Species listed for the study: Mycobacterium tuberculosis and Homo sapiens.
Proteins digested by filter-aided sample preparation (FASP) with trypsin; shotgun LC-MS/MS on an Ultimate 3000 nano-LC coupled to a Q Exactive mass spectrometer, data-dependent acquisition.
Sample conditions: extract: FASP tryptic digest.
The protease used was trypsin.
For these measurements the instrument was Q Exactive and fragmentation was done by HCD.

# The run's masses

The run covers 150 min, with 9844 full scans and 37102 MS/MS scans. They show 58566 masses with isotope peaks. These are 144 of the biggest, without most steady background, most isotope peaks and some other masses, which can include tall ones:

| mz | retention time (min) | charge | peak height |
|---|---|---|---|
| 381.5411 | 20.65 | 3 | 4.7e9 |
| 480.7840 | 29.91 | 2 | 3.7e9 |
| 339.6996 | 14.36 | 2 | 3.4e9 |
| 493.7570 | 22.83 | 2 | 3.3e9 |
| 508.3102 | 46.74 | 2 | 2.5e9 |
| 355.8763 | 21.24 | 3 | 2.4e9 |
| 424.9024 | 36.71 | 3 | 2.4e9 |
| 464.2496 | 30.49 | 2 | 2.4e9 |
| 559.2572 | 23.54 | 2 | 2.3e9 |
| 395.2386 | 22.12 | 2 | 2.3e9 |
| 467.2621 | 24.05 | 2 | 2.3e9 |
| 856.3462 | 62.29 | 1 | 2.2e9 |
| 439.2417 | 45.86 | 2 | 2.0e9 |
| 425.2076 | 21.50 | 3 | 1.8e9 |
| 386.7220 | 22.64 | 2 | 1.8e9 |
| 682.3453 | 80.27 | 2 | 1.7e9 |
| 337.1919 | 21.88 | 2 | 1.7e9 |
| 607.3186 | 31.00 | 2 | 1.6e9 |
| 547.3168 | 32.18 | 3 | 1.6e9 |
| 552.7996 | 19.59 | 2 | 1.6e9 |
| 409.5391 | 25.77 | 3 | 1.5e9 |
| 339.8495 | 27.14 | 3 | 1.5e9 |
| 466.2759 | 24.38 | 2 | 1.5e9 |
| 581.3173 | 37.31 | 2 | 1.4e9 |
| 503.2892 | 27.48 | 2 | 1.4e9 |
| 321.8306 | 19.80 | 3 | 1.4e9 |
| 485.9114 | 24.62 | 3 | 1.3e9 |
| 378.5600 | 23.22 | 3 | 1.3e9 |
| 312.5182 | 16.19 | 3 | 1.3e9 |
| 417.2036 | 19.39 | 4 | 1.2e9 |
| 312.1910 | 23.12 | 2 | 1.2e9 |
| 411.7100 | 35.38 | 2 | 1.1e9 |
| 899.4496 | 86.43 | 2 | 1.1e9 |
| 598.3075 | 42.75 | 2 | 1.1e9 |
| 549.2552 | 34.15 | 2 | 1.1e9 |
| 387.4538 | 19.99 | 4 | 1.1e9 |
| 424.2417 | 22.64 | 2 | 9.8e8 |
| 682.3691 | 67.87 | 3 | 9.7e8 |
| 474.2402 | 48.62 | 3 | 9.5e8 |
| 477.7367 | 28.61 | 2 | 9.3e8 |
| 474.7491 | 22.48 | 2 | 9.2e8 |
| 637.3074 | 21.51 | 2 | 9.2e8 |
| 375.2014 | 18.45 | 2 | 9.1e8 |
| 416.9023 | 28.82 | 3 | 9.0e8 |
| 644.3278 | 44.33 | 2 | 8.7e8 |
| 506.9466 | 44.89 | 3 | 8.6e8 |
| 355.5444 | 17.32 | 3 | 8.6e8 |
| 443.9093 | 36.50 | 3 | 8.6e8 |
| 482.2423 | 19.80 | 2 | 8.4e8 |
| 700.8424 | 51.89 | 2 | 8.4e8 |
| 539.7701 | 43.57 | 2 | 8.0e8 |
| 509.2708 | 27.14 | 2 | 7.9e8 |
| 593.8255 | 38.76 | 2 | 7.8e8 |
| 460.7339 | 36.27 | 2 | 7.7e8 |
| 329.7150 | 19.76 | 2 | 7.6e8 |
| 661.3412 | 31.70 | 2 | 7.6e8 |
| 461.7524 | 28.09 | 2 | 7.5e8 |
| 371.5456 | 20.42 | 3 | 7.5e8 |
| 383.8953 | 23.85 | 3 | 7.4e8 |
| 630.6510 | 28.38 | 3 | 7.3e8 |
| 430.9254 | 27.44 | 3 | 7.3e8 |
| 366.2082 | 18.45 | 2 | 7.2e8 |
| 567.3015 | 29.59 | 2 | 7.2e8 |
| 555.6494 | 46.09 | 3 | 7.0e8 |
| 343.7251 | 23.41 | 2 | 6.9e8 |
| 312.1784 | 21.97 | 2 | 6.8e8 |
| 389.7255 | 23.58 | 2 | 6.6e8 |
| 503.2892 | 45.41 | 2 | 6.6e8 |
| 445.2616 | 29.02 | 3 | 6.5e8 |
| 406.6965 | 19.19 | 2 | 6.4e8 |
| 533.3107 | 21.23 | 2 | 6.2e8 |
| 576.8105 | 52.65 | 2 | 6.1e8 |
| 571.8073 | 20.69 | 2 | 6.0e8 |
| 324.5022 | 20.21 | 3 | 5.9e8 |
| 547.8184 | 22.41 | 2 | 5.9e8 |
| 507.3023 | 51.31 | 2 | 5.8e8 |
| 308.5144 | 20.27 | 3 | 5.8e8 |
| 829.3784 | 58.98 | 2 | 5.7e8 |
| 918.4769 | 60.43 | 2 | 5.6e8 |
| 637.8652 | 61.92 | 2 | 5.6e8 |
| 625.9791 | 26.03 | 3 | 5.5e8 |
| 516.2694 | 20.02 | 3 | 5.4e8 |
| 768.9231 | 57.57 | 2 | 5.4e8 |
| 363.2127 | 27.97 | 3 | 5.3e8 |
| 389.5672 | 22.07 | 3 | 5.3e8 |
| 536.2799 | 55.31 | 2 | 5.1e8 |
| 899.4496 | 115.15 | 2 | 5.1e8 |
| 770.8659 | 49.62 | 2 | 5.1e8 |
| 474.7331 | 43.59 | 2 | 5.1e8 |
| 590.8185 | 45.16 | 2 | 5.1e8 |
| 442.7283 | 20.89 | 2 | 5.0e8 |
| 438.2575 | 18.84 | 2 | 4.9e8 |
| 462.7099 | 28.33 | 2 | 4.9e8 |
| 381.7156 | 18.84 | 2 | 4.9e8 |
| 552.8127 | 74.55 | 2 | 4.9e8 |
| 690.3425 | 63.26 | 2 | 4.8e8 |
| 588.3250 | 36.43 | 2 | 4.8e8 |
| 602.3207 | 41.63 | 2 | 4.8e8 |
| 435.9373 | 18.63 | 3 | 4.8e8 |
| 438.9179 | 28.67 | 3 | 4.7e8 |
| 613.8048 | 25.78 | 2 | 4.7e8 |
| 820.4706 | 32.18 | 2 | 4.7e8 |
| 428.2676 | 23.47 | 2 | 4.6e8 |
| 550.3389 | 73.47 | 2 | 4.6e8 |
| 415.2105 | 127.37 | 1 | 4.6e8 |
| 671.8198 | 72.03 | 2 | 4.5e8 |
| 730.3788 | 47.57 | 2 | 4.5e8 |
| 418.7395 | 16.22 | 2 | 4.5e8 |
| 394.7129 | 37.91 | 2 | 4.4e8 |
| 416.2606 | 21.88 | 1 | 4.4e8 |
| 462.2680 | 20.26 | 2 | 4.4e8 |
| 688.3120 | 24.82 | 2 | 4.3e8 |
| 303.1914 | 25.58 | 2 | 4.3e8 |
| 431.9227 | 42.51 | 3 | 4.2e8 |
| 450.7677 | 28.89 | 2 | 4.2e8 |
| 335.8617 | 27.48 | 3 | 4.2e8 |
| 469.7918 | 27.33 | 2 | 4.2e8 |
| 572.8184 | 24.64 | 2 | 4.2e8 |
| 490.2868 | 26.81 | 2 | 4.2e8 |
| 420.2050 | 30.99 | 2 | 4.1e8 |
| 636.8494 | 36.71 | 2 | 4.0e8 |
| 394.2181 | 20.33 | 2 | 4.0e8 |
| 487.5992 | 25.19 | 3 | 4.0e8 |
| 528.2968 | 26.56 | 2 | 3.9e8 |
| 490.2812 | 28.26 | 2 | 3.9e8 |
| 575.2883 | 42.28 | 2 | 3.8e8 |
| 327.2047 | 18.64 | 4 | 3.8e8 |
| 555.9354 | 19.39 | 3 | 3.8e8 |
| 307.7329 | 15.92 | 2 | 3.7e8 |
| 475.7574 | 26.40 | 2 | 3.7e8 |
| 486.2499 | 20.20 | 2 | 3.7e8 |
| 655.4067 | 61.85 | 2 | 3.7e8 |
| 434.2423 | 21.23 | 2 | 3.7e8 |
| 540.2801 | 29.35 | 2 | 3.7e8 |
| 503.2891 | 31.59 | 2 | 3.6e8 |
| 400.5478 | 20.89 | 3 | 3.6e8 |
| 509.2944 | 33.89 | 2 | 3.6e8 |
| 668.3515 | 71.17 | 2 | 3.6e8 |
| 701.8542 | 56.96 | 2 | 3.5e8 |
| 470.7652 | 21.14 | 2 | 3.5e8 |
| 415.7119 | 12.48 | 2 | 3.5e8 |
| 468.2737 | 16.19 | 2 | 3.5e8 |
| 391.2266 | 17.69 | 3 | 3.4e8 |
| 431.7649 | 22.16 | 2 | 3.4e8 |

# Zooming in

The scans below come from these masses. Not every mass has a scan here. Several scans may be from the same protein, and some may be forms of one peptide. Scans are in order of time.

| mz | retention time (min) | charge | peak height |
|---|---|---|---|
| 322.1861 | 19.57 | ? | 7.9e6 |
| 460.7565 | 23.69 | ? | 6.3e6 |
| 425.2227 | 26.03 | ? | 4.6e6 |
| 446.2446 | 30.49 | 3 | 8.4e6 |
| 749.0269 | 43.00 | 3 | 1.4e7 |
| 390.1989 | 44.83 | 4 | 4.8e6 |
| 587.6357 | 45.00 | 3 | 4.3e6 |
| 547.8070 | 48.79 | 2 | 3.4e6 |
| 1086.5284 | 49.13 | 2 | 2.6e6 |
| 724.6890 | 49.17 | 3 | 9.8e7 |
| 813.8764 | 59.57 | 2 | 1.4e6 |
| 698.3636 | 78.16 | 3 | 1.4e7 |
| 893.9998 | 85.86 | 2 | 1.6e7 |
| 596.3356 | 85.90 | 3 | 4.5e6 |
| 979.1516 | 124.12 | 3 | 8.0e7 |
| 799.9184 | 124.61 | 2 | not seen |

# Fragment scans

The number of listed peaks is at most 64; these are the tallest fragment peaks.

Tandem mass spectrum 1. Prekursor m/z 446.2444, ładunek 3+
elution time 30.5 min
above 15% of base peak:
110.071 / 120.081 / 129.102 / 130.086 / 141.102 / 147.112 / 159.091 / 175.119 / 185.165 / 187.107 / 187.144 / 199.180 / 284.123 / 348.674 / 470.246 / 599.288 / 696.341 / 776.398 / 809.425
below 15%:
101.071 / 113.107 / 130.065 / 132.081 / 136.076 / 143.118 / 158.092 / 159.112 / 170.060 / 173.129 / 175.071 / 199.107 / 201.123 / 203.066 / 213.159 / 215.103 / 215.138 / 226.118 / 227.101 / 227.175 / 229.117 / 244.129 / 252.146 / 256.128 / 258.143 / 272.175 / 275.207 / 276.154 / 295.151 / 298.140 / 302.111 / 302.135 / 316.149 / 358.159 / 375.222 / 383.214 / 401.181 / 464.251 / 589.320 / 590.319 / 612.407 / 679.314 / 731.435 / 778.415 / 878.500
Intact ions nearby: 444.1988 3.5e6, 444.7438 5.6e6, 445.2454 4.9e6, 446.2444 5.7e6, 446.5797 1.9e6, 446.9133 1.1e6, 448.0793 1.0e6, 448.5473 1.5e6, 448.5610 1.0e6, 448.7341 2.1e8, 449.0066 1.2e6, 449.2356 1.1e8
Fragment matches:
175.119	y1
383.214	y3
470.246	y4
599.288	y5
696.341	y6
348.674	y6^2
809.425	y7
227.175	b2
158.092	y1-NH3
295.151	y2-NH3
679.314	y6-NH3
199.180	a2
284.123	int(DSV-H2O)
298.140	int(LDS-H2O)
302.135	int(DSV)
316.149	int(LDS)
110.071	H immonium
ID: LLDSVLPESAHR (confident)

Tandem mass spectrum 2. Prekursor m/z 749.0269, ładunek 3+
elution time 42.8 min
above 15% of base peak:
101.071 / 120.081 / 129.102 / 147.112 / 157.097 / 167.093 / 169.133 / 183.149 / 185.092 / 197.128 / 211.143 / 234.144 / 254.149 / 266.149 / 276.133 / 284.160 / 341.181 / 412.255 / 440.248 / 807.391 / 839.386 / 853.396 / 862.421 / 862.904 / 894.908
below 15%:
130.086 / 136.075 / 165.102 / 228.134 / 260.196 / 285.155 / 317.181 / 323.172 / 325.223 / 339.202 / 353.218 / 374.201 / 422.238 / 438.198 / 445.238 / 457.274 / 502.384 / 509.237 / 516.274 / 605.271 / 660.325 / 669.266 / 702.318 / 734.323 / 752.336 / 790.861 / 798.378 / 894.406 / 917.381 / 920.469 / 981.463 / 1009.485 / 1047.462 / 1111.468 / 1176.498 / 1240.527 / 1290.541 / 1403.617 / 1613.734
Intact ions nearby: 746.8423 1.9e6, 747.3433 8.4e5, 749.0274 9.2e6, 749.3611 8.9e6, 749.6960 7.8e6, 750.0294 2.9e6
Fragment matches:
147.112	y1
234.144	y2
438.198	y4
509.237	y5
669.266	y6
917.381	y8
1111.468	y9
734.323	y12^2
790.861	y13^2
839.386	y14^2
981.463	y17^2
185.092	b2
284.160	b3
341.181	b4
440.248	b5
129.102	y1-H2O
130.086	y1-NH3
317.181	y3-CH4SO
374.201	y4-CH4SO
445.238	y5-CH4SO
605.271	y6-CH4SO
752.336	y7-CH4SO
1047.462	y9-CH4SO
1290.541	y11-CH4SO
702.318	y12-CH4SO^2
807.391	y14-CH4SO^2
894.406	y15-H2O^2
894.908	y15-NH3^2
266.149	b3-H2O
323.172	b4-H2O
422.238	b5-H2O
157.097	a2
412.255	a5
169.133	int(PV-CO)
183.149	int(PI-CO)
197.128	int(PV)
211.143	int(PI)
228.134	int(VQ)
254.149	int(PVG)
285.155	int(GVQ)
339.202	int(QPI)
353.218	int(PVGV)
101.071	Q immonium
120.081	F immonium
ID: SPVGVQPILNEH[Carbamidomethyl]TFC[Carbamidomethyl]AGM[Oxidation]SK (fairly confident)

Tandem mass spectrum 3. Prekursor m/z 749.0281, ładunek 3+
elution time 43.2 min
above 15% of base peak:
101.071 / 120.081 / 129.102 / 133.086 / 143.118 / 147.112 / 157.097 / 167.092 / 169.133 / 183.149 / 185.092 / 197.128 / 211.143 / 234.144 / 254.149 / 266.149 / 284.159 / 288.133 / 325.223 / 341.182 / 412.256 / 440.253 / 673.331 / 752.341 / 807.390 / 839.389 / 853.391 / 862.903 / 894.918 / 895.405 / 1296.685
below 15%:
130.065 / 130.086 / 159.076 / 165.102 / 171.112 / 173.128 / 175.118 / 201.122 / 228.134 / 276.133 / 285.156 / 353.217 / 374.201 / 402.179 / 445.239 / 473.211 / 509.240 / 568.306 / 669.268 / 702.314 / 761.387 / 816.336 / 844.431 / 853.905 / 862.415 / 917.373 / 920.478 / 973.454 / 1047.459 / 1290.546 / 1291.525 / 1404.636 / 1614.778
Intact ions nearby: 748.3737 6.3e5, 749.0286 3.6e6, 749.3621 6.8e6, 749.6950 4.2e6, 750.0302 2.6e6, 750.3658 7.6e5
The same precursor as scan 2 and at about the same time. Shared peaks include that scan's b3, b4, b5, y1, y2, y5, y6 and y14^2.
Fragment matches:
147.112	y1
234.144	y2
509.240	y5
669.268	y6
816.336	y7
839.389	y14^2
185.092	b2
284.159	b3
341.182	b4
440.253	b5
568.306	b6
129.102	y1-H2O
130.086	y1-NH3
374.201	y4-CH4SO
445.239	y5-CH4SO
752.341	y7-CH4SO
1047.459	y9-CH4SO
1290.546	y11-CH4SO
807.390	y14-CH4SO^2
266.149	b3-H2O
157.097	a2
412.256	a5
254.149	int(PVG)
285.156	int(GVQ)
353.217	int(PVGV)
761.387	int(PILNEH[Carbamidomethyl])
101.071	Q immonium
120.081	F immonium
ID: SPVGVQPILNEH[Carbamidomethyl]TFC[Carbamidomethyl]AGM[Oxidation]SK (tentative); else SPVGVQPILNE[Carbamidomethyl]HTFC[Carbamidomethyl]AGM[Oxidation]SK (doubtful)

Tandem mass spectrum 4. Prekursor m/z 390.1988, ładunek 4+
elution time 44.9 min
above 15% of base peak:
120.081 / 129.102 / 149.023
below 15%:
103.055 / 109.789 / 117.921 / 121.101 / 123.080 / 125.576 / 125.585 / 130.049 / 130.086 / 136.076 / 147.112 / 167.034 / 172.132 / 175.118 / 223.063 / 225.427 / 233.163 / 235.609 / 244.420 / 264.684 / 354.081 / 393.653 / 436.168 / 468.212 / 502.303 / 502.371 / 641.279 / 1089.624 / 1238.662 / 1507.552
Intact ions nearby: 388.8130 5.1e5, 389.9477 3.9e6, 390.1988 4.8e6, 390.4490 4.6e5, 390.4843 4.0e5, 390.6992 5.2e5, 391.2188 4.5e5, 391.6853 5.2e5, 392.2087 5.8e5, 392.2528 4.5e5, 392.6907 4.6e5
Fragment matches: no ion series assigned
ID: no reliable match

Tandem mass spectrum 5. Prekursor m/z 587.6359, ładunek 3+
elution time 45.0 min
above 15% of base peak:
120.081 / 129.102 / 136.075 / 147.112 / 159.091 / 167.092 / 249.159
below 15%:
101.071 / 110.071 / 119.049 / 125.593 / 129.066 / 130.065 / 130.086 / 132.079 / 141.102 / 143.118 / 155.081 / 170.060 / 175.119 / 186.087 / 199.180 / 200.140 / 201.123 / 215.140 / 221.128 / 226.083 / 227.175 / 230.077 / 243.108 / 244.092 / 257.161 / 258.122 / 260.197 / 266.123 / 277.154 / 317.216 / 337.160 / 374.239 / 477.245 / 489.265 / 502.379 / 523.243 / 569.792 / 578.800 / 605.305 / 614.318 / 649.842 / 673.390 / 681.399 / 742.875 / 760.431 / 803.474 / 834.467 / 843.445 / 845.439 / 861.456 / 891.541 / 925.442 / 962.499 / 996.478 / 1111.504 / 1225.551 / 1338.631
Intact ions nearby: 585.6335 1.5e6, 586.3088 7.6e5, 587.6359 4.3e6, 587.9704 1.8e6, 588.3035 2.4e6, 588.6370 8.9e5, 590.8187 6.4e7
Fragment matches:
147.112	y1
260.197	y2
374.239	y3
489.265	y4
673.390	y6
861.456	y8
578.800	y10^2
614.318	y11^2
649.842	y12^2
742.875	y13^2
277.154	b2
605.305	b5
129.102	y1-H2O
130.086	y1-NH3
843.445	y8-H2O
569.792	y10-H2O^2
249.159	a2
215.140	int(TL)
230.077	int(DN)
258.122	int(WA)
266.123	int(AH[Carbamidomethyl])
337.160	int(AAH[Carbamidomethyl])
523.243	int(WAAH[Carbamidomethyl])
110.071	H immonium
136.075	Y immonium
159.091	W immonium
ID: YLWAAH[Carbamidomethyl]TSTLADNIK (leaning)

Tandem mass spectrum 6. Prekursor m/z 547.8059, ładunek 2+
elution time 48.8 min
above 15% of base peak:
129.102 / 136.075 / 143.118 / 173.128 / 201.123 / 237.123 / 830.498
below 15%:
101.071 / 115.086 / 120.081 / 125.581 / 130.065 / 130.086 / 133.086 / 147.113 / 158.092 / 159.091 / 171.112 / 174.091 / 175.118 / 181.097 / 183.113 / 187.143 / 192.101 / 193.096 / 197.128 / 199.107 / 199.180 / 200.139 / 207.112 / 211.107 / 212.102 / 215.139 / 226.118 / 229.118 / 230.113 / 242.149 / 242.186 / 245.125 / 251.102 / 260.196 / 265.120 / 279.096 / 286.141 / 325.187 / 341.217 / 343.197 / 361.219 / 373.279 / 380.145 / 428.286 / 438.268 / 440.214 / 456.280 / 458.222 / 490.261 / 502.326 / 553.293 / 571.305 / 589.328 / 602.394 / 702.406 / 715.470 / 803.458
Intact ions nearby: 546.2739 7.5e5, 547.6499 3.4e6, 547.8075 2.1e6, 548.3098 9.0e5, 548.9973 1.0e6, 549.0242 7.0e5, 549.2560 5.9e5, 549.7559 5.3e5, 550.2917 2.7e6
Fragment matches:
147.113	y1
260.196	y2
373.279	y3
715.470	y7
830.498	y8
265.120	b2
380.145	b3
129.102	y1-H2O
130.086	y1-NH3
242.186	y2-H2O
237.123	a2
212.102	int(GAT-H2O)
230.113	int(GAT)
242.149	int(LGA)
286.141	int(DLG)
343.197	int(LGAT)
136.075	Y immonium
ID: TYDLGATLLK (confident)

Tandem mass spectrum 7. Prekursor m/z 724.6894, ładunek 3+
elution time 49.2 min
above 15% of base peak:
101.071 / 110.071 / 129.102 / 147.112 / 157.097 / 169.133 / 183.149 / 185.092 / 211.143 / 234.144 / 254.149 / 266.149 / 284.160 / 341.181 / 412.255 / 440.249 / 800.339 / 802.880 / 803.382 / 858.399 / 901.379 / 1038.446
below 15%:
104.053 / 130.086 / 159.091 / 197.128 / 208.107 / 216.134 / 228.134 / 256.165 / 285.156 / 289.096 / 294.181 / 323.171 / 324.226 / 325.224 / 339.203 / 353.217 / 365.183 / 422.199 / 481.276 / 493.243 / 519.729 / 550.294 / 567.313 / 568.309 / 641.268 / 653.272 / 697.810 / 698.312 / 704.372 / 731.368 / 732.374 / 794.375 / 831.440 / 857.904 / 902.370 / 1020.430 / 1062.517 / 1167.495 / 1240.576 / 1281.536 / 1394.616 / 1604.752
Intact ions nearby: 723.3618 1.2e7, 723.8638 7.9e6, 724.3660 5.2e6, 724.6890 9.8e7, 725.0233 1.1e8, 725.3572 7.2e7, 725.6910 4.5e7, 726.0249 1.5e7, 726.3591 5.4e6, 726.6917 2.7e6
Against scan 2, this peptide measures about 73.01 Da lighter. Shared peaks include scan 2's b2, b3, b4, b5, y1 and y2. Shifted by that mass, divided by the ion's charge: scan 2's y4 to 365.183 (y3 here), y9 to 1038.446, y12^2 to 697.810, y14^2 to 802.880.
Fragment matches:
147.112	y1
234.144	y2
365.183	y3
493.243	y5
653.272	y6
800.339	y7
1038.446	y9
519.729	y9^2
1167.495	y10
1281.536	y11
641.268	y11^2
1394.616	y12
697.810	y12^2
1604.752	y14
802.880	y14^2
185.092	b2
284.160	b3
341.181	b4
440.249	b5
568.309	b6
129.102	y1-H2O
130.086	y1-NH3
216.134	y2-H2O
1020.430	y9-H2O
857.904	y15-H2O^2
858.399	y15-NH3^2
266.149	b3-H2O
323.171	b4-H2O
550.294	b6-H2O
157.097	a2
256.165	a3
412.255	a5
169.133	int(PV-CO)
183.149	int(PI-CO)
197.128	int(PV)
211.143	int(PI)
228.134	int(VQ)
254.149	int(PVG)
285.156	int(GVQ)
289.096	int(C[Carbamidomethyl]AG)
324.226	int(PIL)
339.203	int(QPI)
353.217	int(PVGV)
481.276	int(PVGVQ)
567.313	int(PILNE)
704.372	int(PILNEH)
101.071	Q immonium
104.053	M immonium
110.071	H immonium
698.312	y12^2 13C
803.382	y14^2 13C
ID: SPVGVQPILNEHTFC[Carbamidomethyl]AGMSK (confident)

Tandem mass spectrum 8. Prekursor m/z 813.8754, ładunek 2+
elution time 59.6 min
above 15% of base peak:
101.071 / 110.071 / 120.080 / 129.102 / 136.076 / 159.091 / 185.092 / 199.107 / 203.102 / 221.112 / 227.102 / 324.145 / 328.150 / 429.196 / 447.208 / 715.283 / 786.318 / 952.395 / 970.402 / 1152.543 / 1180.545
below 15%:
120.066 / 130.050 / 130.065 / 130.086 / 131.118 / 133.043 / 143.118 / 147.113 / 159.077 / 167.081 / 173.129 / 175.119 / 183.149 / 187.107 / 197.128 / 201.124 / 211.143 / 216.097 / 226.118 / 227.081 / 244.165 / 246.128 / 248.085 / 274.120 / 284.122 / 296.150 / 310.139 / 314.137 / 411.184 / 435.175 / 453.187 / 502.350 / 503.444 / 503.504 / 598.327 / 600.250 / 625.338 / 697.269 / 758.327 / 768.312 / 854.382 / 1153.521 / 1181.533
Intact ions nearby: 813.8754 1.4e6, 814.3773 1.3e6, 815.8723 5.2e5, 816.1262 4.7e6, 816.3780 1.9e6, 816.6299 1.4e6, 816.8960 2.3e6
Fragment matches:
120.066	y1
221.112	y2
447.208	y4
324.145	b2
453.187	b3
600.250	b4
715.283	b5
786.318	b6
970.402	b8
1180.545	b10
203.102	y2-H2O
429.196	y4-H2O
435.175	b3-H2O
697.269	b5-H2O
768.312	b6-H2O
952.395	b8-H2O
296.150	a2
758.327	a6
1152.543	a10
167.081	int(PS-H2O)
183.149	int(PL-CO)
185.092	int(PS)
199.107	int(PE-CO)
211.143	int(PL)
227.102	int(PE)
284.122	int(DAP)
310.139	int(PET-H2O)
328.150	int(PET)
110.071	H immonium
120.080	F immonium
159.091	W immonium
ID: HWEFDAPSPLPETT (confident)

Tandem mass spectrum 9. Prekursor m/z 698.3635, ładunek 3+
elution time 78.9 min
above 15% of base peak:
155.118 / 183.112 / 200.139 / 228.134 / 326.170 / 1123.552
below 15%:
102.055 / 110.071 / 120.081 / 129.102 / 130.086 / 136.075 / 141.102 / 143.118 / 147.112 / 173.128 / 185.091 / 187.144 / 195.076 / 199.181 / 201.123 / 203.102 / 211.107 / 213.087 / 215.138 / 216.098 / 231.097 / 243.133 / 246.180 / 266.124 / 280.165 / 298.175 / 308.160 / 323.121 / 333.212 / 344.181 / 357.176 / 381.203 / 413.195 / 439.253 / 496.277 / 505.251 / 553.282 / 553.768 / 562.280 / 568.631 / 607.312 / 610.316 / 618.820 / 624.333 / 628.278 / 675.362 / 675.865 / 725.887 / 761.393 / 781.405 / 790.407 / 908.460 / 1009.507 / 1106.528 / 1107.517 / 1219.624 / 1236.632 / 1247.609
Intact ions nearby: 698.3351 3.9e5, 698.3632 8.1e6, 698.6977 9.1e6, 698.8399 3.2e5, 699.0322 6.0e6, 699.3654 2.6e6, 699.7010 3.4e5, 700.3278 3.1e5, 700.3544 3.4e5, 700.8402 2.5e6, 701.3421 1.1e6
Fragment matches:
147.112	y1
231.097	b2
344.181	b3
1247.609	b11
129.102	y1-H2O
130.086	y1-NH3
213.087	b2-H2O
326.170	b3-H2O
203.102	a2
1219.624	a11
102.055	E immonium
ID: TELEMLSDKSLSLPERDK as its M+2 isotope (tentative)

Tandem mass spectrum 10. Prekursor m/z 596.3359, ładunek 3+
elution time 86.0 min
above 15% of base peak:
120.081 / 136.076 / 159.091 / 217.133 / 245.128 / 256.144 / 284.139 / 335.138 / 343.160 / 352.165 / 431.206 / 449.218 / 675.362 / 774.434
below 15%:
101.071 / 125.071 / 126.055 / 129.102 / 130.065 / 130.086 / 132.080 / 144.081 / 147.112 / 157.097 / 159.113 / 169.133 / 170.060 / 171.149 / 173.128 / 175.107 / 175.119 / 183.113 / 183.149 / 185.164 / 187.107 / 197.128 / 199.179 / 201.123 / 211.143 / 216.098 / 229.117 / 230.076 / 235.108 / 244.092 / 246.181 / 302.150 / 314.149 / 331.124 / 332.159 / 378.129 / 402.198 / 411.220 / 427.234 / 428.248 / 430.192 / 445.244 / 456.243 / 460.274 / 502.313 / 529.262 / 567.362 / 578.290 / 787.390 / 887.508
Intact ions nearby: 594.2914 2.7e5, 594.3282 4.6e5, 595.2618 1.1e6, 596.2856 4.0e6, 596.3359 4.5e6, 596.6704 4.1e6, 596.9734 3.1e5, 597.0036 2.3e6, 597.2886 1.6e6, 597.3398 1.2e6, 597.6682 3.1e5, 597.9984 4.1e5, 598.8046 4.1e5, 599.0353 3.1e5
Fragment matches:
147.112	y1
246.181	y2
173.128	y3^2
460.274	y4
675.362	y6
774.434	y7
887.508	y8
229.117	b2
343.160	b3
456.243	b4
787.390	b7
129.102	y1-H2O
130.086	y1-NH3
201.123	a2
428.248	a4
101.071	Q immonium
120.081	F immonium
ID: LDNIPFSLIVSQDVVK (confident)

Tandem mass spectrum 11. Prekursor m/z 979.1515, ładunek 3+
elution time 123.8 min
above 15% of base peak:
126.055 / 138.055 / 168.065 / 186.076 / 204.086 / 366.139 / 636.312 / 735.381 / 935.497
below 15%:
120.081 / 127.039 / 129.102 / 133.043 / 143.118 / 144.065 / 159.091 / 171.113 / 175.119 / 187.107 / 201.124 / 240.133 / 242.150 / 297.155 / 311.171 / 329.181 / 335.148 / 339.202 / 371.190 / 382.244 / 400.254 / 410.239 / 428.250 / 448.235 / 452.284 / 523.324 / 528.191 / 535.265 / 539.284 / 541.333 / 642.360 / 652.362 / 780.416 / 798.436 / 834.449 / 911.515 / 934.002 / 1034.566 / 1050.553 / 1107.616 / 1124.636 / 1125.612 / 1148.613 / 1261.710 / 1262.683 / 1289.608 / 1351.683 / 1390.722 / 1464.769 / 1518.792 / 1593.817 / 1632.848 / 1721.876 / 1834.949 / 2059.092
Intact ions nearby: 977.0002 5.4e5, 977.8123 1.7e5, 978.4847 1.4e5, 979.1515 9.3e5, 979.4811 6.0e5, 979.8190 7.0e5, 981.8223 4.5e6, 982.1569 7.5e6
Fragment matches: no ion series assigned
ID: none found

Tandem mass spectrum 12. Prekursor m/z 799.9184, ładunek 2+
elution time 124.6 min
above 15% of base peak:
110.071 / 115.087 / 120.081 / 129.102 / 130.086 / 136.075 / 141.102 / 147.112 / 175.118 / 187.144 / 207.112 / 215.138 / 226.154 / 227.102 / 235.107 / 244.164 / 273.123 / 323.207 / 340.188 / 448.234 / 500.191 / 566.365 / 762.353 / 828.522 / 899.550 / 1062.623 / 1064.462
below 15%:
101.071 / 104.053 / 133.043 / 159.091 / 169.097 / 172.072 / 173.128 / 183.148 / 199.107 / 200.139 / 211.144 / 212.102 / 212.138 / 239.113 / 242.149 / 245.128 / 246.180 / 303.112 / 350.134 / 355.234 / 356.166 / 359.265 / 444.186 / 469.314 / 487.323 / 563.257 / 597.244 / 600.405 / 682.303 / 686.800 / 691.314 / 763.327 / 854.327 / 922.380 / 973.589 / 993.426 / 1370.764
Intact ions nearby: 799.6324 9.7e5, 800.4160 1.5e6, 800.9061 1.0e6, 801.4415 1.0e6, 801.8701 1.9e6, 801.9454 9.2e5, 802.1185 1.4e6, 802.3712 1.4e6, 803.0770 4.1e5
Fragment matches:
147.112	y1
246.180	y2
359.265	y3
487.323	y4
600.405	y5
828.522	y7
899.550	y8
1062.623	y9
235.107	b2
129.102	y1-H2O
130.086	y1-NH3
469.314	y4-H2O
207.112	a2
303.112	int(NGM)
350.134	int(YAD)
355.234	int(LLQ)
101.071	Q immonium
104.053	M immonium
120.081	F immonium
136.075	Y immonium
ID: SFNGMYADLLQLVK (fairly confident)

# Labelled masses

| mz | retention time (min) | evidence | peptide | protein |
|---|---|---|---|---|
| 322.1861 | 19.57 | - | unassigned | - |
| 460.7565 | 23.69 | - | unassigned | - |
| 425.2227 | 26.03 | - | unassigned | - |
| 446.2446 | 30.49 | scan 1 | LLDSVLPESAHR | BPIFB1 |
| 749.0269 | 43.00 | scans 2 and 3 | SPVGVQPILNEH[Carbamidomethyl]TFC[Carbamidomethyl]AGM[Oxidation]SK | HP |
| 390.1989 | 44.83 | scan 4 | unassigned | - |
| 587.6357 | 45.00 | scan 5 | YLWAAH[Carbamidomethyl]TSTLADNIK (uncertain) | LEG1, if the peptide is right |
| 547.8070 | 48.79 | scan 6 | TYDLGATLLK | SERPINA7 |
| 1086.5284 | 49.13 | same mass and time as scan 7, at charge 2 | SPVGVQPILNEHTFC[Carbamidomethyl]AGMSK | HP |
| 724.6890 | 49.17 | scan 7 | SPVGVQPILNEHTFC[Carbamidomethyl]AGMSK | HP |
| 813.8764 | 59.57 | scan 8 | HWEFDAPSPLPETT | HLA-DRA |
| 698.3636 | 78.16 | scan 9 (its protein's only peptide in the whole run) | TELEMLSDKSLSLPERDK as its M+2 isotope (only a guess) | UTRN, if the peptide is right (rests on one peptide) |
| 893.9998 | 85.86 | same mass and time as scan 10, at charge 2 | LDNIPFSLIVSQDVVK | BPIFB1 |
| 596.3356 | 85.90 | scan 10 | LDNIPFSLIVSQDVVK | BPIFB1 |
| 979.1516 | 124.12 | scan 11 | unassigned | - |
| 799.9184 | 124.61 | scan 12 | SFNGMYADLLQLVK | BPIFB1 |

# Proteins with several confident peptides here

- Scans 1, 10 and 12: 3 peptides of BPI fold-containing family B member 1 (BPIFB1, Q8TDL5). These scans cover residues 207-220, 275-290 and 305-316 of its 484 residues.